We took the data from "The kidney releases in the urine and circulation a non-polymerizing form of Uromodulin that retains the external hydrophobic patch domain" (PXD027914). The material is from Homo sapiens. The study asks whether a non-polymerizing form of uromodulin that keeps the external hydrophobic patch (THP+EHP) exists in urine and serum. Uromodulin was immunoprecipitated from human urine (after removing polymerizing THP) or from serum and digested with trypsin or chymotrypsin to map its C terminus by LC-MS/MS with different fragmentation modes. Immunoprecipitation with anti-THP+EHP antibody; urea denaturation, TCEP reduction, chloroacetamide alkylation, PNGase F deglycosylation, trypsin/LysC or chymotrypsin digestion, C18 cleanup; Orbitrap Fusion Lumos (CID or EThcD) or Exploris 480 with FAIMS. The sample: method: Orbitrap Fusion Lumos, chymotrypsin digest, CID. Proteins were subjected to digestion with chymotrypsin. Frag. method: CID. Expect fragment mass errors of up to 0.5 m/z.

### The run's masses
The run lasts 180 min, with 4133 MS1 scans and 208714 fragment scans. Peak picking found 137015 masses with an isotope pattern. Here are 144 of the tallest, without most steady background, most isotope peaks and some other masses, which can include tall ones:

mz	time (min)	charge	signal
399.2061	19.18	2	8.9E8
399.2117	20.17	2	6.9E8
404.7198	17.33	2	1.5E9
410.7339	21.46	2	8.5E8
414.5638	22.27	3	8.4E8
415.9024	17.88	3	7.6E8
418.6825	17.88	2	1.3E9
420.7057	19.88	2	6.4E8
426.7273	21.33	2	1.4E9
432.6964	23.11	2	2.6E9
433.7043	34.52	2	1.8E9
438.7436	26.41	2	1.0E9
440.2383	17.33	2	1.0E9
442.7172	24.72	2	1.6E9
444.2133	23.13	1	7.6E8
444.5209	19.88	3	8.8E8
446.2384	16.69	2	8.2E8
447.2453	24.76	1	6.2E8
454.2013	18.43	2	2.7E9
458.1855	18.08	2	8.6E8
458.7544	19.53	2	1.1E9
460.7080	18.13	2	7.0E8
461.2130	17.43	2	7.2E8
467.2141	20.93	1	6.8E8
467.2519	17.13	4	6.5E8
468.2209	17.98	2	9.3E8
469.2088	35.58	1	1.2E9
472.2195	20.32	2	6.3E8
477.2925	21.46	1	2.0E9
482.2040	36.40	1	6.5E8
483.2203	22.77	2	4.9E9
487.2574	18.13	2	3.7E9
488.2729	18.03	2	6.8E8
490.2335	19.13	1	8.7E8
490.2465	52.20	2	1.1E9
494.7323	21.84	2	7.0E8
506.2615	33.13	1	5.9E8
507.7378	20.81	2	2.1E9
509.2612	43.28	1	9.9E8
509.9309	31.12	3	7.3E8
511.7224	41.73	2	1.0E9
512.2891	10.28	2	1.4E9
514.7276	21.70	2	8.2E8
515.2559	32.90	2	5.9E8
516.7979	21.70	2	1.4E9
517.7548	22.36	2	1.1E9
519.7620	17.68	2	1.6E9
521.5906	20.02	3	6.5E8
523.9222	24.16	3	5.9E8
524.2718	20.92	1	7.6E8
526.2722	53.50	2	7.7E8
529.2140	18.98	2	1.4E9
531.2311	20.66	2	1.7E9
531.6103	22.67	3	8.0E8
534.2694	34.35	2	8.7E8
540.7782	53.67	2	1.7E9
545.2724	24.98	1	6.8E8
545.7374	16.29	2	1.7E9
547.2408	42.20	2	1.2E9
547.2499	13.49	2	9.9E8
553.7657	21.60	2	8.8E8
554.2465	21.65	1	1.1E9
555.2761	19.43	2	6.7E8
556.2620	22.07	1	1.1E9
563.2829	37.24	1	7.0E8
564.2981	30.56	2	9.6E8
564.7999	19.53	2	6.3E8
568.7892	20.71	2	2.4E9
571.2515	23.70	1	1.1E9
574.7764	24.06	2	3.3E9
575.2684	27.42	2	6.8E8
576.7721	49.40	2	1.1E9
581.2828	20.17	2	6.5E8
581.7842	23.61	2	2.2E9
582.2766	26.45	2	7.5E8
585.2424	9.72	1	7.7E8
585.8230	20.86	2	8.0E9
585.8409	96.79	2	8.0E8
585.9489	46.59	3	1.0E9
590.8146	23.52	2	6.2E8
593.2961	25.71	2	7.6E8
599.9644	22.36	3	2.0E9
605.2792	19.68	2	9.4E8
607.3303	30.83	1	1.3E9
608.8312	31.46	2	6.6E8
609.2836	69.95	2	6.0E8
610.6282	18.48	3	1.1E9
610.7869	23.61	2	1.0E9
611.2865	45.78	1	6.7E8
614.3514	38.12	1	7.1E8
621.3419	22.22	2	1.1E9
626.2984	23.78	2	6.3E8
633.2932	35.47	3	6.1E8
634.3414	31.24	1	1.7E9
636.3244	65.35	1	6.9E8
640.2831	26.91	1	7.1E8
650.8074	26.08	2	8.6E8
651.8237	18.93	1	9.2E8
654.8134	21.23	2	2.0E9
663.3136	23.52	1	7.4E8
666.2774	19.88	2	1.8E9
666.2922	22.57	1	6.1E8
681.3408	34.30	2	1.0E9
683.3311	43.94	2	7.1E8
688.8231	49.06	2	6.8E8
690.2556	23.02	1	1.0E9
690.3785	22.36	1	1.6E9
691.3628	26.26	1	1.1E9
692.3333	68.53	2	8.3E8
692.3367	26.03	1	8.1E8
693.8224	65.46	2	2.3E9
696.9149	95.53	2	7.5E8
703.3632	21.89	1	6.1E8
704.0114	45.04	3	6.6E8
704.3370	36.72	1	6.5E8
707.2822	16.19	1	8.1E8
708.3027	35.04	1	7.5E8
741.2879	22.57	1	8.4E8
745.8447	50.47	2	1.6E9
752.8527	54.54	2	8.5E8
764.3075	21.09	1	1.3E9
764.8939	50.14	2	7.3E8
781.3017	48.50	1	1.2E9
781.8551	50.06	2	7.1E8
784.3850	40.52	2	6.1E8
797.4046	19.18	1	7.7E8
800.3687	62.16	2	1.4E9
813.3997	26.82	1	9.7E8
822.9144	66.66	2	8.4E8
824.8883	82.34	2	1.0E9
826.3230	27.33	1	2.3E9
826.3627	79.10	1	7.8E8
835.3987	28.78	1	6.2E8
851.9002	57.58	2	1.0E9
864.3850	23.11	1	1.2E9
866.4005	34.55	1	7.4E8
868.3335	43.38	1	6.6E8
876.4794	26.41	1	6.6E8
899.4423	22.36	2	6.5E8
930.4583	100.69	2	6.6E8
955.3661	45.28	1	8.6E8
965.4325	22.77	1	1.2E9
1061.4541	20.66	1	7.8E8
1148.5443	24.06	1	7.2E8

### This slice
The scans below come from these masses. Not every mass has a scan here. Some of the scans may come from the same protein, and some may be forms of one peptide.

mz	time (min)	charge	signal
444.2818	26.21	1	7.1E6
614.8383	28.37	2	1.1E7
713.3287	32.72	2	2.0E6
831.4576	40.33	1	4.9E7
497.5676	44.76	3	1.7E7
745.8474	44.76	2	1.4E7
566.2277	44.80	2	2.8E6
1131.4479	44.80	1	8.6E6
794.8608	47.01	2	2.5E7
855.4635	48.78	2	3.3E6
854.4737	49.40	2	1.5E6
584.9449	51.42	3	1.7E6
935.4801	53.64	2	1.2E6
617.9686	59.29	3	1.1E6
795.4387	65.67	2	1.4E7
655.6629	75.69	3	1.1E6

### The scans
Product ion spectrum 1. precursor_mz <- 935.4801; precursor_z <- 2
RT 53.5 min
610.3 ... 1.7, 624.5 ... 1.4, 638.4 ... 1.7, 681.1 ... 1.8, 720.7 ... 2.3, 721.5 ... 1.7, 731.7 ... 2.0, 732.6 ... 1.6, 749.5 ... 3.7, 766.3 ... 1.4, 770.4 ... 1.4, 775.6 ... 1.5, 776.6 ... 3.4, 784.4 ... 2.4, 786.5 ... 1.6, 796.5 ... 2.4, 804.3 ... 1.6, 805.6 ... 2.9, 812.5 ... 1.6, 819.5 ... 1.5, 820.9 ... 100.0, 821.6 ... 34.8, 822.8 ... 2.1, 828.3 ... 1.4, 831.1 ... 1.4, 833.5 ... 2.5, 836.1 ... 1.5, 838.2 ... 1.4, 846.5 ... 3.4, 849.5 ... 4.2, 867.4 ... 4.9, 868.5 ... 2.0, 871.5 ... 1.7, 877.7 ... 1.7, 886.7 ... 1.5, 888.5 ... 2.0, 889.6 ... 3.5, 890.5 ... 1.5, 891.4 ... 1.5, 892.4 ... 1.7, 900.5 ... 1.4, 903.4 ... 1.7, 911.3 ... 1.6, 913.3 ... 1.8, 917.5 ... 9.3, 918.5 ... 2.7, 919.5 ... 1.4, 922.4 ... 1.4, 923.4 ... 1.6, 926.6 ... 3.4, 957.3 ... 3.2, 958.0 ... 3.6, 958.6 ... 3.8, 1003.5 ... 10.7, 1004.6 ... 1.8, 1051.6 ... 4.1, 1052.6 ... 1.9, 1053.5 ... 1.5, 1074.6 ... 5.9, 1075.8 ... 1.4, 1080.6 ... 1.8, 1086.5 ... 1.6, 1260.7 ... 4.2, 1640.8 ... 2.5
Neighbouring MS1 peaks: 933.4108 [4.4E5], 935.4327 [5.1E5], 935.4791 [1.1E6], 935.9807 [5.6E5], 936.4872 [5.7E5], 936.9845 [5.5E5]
ID: TQPPSVSVAPGQTARITC[Carbamidomethyl]
P(correct): 90%
Matched peaks: 796.5: b8, 820.9: y16(2+), 846.5: b17(2+), 867.4: b9, 868.5: b9+i, 888.5: y8-H2O, 889.6: y8-NH3, 890.5: y8-NH3+i, 926.6: precursor-H2O(2+), 1003.5: y9, 1074.6: y10, 1075.8: y10+i, 1260.7: y12, 1640.8: y16

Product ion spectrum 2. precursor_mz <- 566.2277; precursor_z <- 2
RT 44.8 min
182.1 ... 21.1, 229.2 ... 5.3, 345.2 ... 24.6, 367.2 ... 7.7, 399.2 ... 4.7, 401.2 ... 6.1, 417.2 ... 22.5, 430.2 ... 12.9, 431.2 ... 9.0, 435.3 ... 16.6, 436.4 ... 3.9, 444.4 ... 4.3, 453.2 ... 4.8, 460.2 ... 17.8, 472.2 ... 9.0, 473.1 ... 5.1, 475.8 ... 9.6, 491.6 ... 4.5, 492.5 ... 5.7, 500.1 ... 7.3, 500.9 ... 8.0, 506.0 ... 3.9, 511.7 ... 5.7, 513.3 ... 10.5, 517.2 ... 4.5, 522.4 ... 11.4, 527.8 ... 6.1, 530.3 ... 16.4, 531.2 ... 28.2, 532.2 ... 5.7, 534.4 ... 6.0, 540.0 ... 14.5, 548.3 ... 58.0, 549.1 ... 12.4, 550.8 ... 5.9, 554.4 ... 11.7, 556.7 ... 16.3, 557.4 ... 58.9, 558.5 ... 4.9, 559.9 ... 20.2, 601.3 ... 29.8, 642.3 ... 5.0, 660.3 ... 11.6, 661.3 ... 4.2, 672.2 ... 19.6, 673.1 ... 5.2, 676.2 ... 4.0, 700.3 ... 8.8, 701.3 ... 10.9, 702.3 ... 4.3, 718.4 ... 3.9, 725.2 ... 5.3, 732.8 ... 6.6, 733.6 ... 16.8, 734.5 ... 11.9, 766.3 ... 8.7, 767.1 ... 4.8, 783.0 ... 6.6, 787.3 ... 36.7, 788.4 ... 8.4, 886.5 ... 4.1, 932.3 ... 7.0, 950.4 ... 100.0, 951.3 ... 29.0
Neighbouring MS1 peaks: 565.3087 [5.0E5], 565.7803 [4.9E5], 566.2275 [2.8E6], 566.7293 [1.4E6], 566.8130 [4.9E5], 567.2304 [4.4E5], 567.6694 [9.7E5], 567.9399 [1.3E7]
ID: VEAGDEADYY
P(correct): 95%
Matched peaks: 182.1: y1, 229.2: b2, 345.2: y2, 460.2: y3, 472.2: b5, 513.3: y4-H2O, 531.2: y4, 532.2: y4+i, 557.4: precursor-H2O(2+), 601.3: b6, 642.3: y5-H2O, 660.3: y5, 661.3: y5+i, 672.2: b7, 673.1: b7+i, 787.3: b8, 788.4: b8+i, 950.4: b9, 951.3: b9+i

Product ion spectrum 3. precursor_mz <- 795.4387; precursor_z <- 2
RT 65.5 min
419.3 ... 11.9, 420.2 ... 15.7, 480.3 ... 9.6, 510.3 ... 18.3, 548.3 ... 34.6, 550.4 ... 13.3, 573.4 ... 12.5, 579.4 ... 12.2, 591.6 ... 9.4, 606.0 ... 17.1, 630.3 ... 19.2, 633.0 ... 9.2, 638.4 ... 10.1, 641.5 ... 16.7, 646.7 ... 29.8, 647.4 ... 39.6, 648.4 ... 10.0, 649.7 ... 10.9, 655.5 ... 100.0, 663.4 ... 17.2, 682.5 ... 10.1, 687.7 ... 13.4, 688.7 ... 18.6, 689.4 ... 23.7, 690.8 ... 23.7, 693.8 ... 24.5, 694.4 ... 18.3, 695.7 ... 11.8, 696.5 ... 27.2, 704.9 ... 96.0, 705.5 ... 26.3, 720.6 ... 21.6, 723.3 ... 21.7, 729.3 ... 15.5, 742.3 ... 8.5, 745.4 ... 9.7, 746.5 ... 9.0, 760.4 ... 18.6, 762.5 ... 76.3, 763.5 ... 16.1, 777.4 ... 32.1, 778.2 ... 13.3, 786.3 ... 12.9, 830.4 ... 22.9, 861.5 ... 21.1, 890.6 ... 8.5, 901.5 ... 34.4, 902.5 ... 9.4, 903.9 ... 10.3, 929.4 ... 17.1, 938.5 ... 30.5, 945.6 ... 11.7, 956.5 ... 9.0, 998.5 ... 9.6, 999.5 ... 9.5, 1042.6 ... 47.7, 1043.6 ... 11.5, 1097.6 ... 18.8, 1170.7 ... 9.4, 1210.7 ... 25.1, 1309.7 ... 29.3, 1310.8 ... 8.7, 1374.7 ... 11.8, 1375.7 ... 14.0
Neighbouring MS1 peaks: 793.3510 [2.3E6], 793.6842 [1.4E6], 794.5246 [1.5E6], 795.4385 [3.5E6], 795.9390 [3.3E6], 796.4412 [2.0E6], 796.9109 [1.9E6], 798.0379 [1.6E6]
ID: YQQKPGQAPVLVVY
P(correct): 99%
Matched peaks: 420.2: b3, 548.3: b4, 655.5: b12(2+), 689.4: y6, 704.9: b13(2+), 760.4: y7, 830.4: b7, 901.5: b8, 902.5: b8+i, 945.6: y9, 998.5: b9, 1042.6: y10, 1043.6: y10+i, 1097.6: b10, 1170.7: y11, 1210.7: b11, 1309.7: b12, 1310.8: b12+i

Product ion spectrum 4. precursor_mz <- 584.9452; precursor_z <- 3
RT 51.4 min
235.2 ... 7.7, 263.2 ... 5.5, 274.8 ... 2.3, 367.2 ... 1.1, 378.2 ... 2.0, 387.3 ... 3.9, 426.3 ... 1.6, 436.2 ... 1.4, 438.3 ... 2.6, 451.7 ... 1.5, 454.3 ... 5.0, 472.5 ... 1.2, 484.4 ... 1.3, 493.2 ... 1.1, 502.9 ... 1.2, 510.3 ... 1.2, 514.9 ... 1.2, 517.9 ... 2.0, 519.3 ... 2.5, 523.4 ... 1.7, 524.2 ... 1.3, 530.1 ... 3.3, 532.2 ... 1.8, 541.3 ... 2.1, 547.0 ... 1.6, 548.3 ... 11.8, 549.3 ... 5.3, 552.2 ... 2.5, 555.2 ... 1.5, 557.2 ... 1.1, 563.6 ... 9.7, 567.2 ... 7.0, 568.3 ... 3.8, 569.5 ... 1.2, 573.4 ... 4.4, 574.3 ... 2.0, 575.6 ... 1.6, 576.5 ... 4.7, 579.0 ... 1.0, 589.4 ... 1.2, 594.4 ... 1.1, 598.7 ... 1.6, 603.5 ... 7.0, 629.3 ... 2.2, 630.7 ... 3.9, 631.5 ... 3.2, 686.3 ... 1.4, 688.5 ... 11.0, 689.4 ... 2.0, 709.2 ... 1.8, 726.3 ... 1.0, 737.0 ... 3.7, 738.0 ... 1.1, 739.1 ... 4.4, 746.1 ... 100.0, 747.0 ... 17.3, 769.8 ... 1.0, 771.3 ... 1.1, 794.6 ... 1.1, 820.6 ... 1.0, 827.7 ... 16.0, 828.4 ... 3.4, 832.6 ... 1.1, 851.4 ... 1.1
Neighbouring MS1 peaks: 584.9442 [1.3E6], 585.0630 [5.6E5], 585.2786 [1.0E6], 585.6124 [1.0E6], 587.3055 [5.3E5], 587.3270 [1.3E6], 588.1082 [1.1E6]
ID: VYDDSDRPSGIPERF
P(correct): 99%
Matched peaks: 235.2: a2, 263.2: b2, 274.8: y4(2+), 548.3: y4, 549.3: y4+i, 603.5: b11(2+), 688.5: y12(2+), 746.1: y13(2+), 827.7: y14(2+)

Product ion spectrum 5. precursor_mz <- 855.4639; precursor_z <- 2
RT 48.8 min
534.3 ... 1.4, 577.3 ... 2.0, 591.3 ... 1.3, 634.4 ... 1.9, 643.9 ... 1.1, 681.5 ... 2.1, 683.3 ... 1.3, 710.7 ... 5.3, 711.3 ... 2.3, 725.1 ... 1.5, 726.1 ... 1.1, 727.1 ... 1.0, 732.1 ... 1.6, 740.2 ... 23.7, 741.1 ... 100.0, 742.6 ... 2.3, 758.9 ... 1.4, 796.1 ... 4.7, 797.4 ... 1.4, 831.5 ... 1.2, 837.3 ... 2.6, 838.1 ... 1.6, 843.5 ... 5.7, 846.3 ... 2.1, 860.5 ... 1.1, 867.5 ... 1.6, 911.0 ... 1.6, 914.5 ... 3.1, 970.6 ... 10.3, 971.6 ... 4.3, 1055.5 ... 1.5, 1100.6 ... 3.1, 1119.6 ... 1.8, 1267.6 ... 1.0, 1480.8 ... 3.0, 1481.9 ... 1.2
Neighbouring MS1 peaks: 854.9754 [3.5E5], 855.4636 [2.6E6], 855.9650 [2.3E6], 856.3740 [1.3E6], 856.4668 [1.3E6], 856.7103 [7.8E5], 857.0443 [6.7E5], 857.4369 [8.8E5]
Compared with scan 1, this peptide measures about 160.03 Da lighter. Recurring here: that scan's b9. Moved by the same mass, divided by the ion's charge: scan 1's y9 to 843.5 (y8 here), y10 to 914.5 (y9 here), y12 to 1100.6 (y11 here), y16 to 1480.8 (y15 here), y16(2+) to 741.1 (y15(2+) here).
ID: TQPPSVSVAPGQTARIT
P(correct): 90%
Matched peaks: 741.1: y15(2+), 843.5: y8, 846.3: precursor-H2O(2+), 867.5: b9, 914.5: y9, 1100.6: y11, 1480.8: y15, 1481.9: y15+i

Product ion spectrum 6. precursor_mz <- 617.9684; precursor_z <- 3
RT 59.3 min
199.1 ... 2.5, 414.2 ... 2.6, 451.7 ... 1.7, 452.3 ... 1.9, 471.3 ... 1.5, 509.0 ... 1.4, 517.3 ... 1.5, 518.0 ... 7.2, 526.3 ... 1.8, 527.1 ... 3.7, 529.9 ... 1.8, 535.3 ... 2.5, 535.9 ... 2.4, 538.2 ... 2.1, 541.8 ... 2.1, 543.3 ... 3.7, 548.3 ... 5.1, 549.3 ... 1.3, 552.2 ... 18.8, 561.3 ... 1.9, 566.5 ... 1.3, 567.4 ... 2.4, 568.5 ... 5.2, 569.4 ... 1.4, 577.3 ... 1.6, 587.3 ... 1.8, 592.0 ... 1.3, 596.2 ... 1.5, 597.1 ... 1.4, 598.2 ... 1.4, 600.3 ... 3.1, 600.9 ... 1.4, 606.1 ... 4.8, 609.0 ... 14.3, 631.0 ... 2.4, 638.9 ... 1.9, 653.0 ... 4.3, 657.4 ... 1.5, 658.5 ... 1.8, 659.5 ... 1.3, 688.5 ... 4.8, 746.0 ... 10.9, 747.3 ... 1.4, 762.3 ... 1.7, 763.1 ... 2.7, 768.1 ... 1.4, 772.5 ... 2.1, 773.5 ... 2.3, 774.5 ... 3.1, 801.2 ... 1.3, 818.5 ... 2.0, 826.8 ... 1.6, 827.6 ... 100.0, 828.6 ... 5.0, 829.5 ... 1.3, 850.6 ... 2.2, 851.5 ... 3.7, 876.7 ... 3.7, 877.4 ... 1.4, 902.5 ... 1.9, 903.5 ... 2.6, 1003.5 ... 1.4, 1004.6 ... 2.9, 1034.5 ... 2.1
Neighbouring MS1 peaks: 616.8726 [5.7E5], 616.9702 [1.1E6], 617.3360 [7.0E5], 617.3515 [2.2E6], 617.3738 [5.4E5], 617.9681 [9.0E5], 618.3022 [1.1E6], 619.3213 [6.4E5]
Compared with scan 4, the neutral mass is about 99.07 Da heavier. Shared peaks include that scan's y4, y12(2+), y13(2+) and y14(2+). Shifted by that mass, divided by the ion's charge: scan 4's b11(2+) to 653.0 (b12(2+) here).
ID: VVYDDSDRPSGIPERF
P(correct): 99%
Matched peaks: 199.1: b2, 548.3: y4, 549.3: y4+i, 552.2: y14(3+), 631.0: y11(2+), 653.0: b12(2+), 688.5: y12(2+), 746.0: y13(2+), 827.6: y14(2+)

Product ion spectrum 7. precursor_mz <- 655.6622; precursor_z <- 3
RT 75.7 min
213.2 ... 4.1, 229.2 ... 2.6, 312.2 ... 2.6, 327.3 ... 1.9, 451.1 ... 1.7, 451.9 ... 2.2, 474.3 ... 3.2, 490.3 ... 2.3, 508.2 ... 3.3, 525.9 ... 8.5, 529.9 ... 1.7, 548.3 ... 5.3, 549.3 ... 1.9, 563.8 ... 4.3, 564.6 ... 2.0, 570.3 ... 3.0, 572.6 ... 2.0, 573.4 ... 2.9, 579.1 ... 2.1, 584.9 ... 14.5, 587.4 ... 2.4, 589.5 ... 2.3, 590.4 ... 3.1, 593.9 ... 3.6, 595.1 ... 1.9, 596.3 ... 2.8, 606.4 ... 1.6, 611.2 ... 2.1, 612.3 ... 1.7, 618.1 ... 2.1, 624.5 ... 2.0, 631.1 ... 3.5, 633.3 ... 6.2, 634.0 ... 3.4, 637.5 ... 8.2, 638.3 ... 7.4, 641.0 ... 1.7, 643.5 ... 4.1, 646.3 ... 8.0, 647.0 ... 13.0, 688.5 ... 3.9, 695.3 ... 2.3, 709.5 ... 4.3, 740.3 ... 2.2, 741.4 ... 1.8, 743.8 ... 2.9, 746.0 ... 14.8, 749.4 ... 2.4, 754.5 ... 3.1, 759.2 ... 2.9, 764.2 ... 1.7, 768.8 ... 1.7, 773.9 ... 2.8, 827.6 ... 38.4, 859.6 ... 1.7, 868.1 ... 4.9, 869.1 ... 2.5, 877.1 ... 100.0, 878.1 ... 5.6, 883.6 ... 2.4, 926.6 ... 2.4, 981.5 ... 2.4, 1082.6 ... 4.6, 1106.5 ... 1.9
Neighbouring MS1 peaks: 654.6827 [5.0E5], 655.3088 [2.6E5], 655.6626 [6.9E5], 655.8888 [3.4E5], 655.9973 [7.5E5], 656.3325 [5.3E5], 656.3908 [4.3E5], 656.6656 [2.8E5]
Relative to scan 6, this peptide measures about 113.08 Da heavier. The peaks in common include scan 6's y4, y11(2+), y13(2+) and y14(2+). Shifted by that mass, divided by the ion's charge: scan 6's b2 to 312.2 (b3 here), b12(2+) to 709.5 (b13(2+) here).
ID: LVVYDDSDRPSGIPERF
P(correct): 99%
Matched peaks: 213.2: b2, 312.2: b3, 451.9: y8(2+), 548.3: y4, 549.3: y4+i, 584.9: y15(3+), 587.4: y10(2+), 590.4: b5, 631.1: y11(2+), 709.5: b13(2+), 746.0: y13(2+), 827.6: y14(2+), 877.1: y15(2+), 926.6: y16(2+)

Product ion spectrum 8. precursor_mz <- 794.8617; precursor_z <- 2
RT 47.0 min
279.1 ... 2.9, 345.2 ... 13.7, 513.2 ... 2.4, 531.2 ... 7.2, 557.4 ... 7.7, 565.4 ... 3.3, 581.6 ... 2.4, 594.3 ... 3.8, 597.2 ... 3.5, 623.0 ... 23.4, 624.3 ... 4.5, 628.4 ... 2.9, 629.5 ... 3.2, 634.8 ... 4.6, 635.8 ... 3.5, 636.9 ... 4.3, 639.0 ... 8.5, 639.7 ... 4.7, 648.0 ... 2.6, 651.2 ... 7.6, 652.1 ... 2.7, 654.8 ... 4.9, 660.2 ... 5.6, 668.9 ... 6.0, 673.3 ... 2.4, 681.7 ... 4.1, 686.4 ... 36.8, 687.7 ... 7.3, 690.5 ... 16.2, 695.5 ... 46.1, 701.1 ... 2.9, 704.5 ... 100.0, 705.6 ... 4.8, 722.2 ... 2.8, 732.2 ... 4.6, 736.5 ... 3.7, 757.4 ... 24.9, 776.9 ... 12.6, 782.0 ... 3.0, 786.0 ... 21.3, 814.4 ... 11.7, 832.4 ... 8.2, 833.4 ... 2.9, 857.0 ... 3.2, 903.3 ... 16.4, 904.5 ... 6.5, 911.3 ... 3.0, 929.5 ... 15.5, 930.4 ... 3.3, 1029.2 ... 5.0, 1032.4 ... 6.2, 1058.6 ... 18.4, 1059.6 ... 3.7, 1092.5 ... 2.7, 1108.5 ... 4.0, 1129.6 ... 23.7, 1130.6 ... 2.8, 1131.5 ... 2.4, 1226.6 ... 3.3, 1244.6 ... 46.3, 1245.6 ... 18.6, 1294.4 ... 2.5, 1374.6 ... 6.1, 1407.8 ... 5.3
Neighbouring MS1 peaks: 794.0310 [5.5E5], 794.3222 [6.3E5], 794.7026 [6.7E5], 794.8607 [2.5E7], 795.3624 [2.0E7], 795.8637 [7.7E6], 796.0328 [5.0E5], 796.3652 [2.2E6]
Compared with scan 2, the neutral mass is about 457.27 Da heavier. The peaks in common include that scan's y2, y4 and y5. Shifted by that mass: that scan's b2 to 686.4 (b6 here), b5 to 929.5 (b9 here), b6 to 1058.6 (b10 here), b7 to 1129.6 (b11 here), b8 to 1244.6 (b12 here).
ID: TISRVEAGDEADYY
P(correct): 99%
Matched peaks: 345.2: y2, 513.2: y4-H2O, 531.2: y4, 557.4: b5, 623.0: b12(2+), 660.2: y5, 686.4: b6, 695.5: b13-H2O(2+), 704.5: b13(2+), 757.4: b7, 786.0: precursor-H2O(2+), 814.4: b8, 832.4: y7, 833.4: y7+i, 903.3: y8, 904.5: y8+i, 929.5: b9, 930.4: b9+i, 1032.4: y9, 1058.6: b10, 1059.6: b10+i, 1129.6: b11, 1130.6: b11+i, 1226.6: b12-H2O, 1244.6: b12, 1245.6: b12+i, 1374.6: y12

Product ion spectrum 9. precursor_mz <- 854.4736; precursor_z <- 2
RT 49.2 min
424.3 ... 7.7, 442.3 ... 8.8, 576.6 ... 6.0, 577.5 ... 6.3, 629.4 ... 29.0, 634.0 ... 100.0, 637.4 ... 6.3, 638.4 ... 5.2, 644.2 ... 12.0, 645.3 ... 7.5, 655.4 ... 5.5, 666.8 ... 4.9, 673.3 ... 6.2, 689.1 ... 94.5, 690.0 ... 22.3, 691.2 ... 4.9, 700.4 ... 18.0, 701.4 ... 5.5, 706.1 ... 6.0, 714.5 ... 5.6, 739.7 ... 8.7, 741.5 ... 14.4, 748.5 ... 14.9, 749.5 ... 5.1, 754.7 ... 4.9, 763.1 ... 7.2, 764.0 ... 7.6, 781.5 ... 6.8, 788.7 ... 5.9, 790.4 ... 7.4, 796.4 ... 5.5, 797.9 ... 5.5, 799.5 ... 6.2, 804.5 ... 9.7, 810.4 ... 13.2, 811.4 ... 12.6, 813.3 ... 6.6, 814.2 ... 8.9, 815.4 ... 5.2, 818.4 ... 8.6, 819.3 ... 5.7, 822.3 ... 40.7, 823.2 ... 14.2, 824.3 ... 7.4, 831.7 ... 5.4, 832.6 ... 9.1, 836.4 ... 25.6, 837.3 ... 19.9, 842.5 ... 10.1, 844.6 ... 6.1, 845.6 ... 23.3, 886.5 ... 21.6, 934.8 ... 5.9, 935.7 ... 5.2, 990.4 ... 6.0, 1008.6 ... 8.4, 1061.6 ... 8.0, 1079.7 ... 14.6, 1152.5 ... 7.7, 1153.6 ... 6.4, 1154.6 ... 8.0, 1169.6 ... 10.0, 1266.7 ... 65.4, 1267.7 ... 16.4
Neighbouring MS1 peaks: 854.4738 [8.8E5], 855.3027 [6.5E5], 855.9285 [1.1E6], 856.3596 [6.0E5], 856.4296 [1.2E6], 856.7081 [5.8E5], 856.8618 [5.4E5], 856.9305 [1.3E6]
ID: VLTQPPSVSVAPGQTAR
P(correct): 99%
Matched peaks: 424.3: b4-H2O, 442.3: b4, 629.4: y6, 634.0: y13(2+), 689.1: y14-H2O(2+), 700.4: y7, 701.4: y7+i, 748.5: y15(2+), 781.5: y8-H2O, 799.5: y8, 804.5: b8-H2O, 822.3: b8, 823.2: b8+i, 845.6: precursor-H2O(2+), 886.5: y9, 1008.6: b10, 1061.6: b11-H2O, 1079.7: b11, 1152.5: y12-NH3, 1153.6: y12-NH3+i, 1169.6: y12, 1266.7: y13, 1267.7: y13+i

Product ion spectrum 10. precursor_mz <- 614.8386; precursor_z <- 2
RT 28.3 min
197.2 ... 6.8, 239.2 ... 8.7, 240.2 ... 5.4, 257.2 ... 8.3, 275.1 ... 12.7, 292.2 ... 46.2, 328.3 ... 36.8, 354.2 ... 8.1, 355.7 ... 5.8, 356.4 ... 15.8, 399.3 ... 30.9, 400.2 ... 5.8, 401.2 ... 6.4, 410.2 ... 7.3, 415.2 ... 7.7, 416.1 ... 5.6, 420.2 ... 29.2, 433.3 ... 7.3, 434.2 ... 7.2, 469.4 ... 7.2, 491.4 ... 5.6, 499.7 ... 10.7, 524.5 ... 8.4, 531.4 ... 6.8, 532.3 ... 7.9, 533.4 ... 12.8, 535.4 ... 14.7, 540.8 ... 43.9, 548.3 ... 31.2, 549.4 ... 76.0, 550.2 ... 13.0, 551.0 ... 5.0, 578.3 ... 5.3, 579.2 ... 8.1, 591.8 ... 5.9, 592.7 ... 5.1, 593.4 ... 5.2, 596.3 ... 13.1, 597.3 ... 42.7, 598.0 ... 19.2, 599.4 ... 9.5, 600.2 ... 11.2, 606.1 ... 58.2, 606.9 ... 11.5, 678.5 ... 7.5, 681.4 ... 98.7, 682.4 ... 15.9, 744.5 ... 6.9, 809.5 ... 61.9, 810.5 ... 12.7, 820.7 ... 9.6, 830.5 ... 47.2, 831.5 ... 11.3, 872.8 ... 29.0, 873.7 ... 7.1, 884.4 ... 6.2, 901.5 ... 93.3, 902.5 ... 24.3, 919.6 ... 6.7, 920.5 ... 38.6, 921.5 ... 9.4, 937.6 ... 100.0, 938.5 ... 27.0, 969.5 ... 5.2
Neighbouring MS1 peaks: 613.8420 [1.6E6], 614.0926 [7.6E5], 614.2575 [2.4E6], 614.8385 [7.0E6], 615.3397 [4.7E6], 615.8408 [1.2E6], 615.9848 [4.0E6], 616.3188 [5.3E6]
Against scan 3, this peptide measures about 361.20 Da lighter. Shared peaks include scan 3's b3, b4, b7 and b8. Shifted by that mass: that scan's y6 to 328.3 (y3 here), y7 to 399.3 (y4 here), y10 to 681.4 (y7 here), y11 to 809.5 (y8 here).
ID: YQQKPGQAPVL
P(correct): 99%
Matched peaks: 275.1: b2-NH3, 292.2: b2, 328.3: y3, 399.3: y4, 400.2: y4+i, 420.2: b3, 469.4: y9(2+), 531.4: b4-NH3, 533.4: y10(2+), 548.3: b4, 549.4: b10(2+), 606.1: precursor-H2O(2+), 681.4: y7, 682.4: y7+i, 809.5: y8, 810.5: y8+i, 830.5: b7, 831.5: b7+i, 884.4: b8-NH3, 901.5: b8, 902.5: b8+i, 919.6: y9-H2O, 920.5: y9-NH3, 921.5: y9-NH3+i, 937.6: y9, 938.5: y9+i

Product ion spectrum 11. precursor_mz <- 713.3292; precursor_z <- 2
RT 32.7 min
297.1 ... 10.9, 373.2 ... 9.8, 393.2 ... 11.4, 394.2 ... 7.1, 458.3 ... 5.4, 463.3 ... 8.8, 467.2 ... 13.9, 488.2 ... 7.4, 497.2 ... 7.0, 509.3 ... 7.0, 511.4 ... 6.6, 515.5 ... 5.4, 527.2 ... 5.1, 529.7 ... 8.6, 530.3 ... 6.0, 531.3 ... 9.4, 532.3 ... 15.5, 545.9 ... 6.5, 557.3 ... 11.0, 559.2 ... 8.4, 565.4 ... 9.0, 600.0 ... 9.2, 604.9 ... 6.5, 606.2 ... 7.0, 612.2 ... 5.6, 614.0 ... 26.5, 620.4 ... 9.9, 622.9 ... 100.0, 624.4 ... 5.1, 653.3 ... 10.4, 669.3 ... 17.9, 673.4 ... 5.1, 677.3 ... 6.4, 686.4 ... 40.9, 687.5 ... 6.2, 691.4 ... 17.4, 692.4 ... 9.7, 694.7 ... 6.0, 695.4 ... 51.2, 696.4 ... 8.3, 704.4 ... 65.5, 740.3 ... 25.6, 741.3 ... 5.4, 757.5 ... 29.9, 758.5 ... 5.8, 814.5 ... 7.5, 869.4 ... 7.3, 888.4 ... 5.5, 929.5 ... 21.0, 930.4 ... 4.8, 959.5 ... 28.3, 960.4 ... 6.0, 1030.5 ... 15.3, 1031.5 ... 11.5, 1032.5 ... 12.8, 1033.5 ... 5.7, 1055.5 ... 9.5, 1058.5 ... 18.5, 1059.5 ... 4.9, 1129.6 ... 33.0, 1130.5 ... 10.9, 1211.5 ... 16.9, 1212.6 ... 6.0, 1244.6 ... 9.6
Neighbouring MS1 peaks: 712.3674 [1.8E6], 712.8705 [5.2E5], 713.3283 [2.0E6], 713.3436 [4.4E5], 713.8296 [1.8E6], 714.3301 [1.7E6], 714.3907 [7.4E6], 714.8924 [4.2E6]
Compared with scan 8, the neutral mass is about 163.07 Da lighter. Shared peaks include that scan's b6, b7, b8, b9, b10, b11, b12 and b12(2+). Shifted by that mass: scan 8's y5 to 497.2 (y4 here), y7 to 669.3 (y6 here), y8 to 740.3 (y7 here), y9 to 869.4 (y8 here), y12 to 1211.5 (y11 here).
ID: TISRVEAGDEADY
P(correct): 99%
Matched peaks: 297.1: y2, 458.3: b4, 497.2: y4, 557.3: b5, 565.4: b11(2+), 606.2: y11(2+), 612.2: y5, 622.9: b12(2+), 669.3: y6, 686.4: b6, 687.5: b6+i, 704.4: precursor-H2O(2+), 740.3: y7, 741.3: y7+i, 757.5: b7, 758.5: b7+i, 814.5: b8, 869.4: y8, 929.5: b9, 930.4: b9+i, 1058.5: b10, 1059.5: b10+i, 1129.6: b11, 1130.5: b11+i, 1211.5: y11, 1212.6: y11+i, 1244.6: b12

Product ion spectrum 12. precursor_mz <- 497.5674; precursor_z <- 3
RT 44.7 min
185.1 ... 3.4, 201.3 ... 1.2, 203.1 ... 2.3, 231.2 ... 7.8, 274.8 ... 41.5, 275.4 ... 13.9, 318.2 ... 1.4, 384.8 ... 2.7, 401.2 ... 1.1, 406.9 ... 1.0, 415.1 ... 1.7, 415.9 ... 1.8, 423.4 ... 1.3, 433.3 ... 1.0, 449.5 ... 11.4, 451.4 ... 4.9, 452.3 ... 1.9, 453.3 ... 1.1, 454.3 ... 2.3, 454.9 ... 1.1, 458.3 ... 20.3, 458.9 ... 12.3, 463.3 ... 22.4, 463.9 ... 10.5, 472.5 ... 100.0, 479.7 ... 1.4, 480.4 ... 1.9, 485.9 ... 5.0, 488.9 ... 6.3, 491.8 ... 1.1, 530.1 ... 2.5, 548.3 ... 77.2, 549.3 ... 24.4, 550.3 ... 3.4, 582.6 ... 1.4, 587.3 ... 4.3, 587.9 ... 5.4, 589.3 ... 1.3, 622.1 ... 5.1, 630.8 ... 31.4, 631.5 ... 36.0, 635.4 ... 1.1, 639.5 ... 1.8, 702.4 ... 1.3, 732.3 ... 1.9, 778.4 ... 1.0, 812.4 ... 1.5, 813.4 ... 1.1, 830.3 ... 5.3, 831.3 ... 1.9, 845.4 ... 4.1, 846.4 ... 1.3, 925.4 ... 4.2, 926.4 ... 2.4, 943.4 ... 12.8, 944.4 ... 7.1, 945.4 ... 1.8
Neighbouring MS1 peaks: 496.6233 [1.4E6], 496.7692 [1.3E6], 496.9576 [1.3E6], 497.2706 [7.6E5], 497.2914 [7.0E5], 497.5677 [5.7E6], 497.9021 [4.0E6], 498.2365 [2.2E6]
Compared with scan 4, this peptide measures about 262.13 Da lighter. Recurring here: that scan's y4 and y4(2+). Moved by the same mass, divided by the ion's charge: scan 4's b11(2+) to 472.5 (b9(2+) here).
ID: DDSDRPSGIPERF
P(correct): 99%
Matched peaks: 203.1: a2, 231.2: b2, 274.8: y4(2+), 451.4: y3, 452.3: y3+i, 463.3: b9-H2O(2+), 472.5: b9(2+), 530.1: y9(2+), 548.3: y4, 549.3: y4+i, 587.3: y10(2+), 622.1: y11-H2O(2+), 630.8: y11(2+), 830.3: b8, 831.3: b8+i, 925.4: b9-H2O, 943.4: b9, 944.4: b9+i

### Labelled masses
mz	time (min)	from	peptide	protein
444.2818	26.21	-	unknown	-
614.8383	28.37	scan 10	YQQKPGQAPVL	IGLV3-21 (or a close relative)
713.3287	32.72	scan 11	TISRVEAGDEADY	IGLV3-21
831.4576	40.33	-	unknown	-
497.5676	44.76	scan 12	DDSDRPSGIPERF	IGLV3-21
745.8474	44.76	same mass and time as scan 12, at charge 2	DDSDRPSGIPERF	IGLV3-21
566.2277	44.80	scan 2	VEAGDEADYY	IGLV3-21
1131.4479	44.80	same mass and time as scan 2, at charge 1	VEAGDEADYY	IGLV3-21
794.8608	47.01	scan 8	TISRVEAGDEADYY	IGLV3-21
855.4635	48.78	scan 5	TQPPSVSVAPGQTARIT	IGLV3-21
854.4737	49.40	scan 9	VLTQPPSVSVAPGQTAR	IGLV3-21
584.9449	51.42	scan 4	VYDDSDRPSGIPERF	IGLV3-21
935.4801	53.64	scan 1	TQPPSVSVAPGQTARITC[Carbamidomethyl]	IGLV3-21
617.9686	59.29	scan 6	VVYDDSDRPSGIPERF	IGLV3-21
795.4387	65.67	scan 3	YQQKPGQAPVLVVY	IGLV3-21
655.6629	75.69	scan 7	LVVYDDSDRPSGIPERF	IGLV3-21

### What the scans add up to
- Scans 1, 2, 3, 4, 5, 6, 7, 8, 9, 10, 11 and 12: 12 peptides of Immunoglobulin lambda variable 3-21 (IGLV3-21, P80748). These scans cover residues 22-41, 54-80 and 92-105 of its 117 residues. 1 of the peptides could also come from a close relative.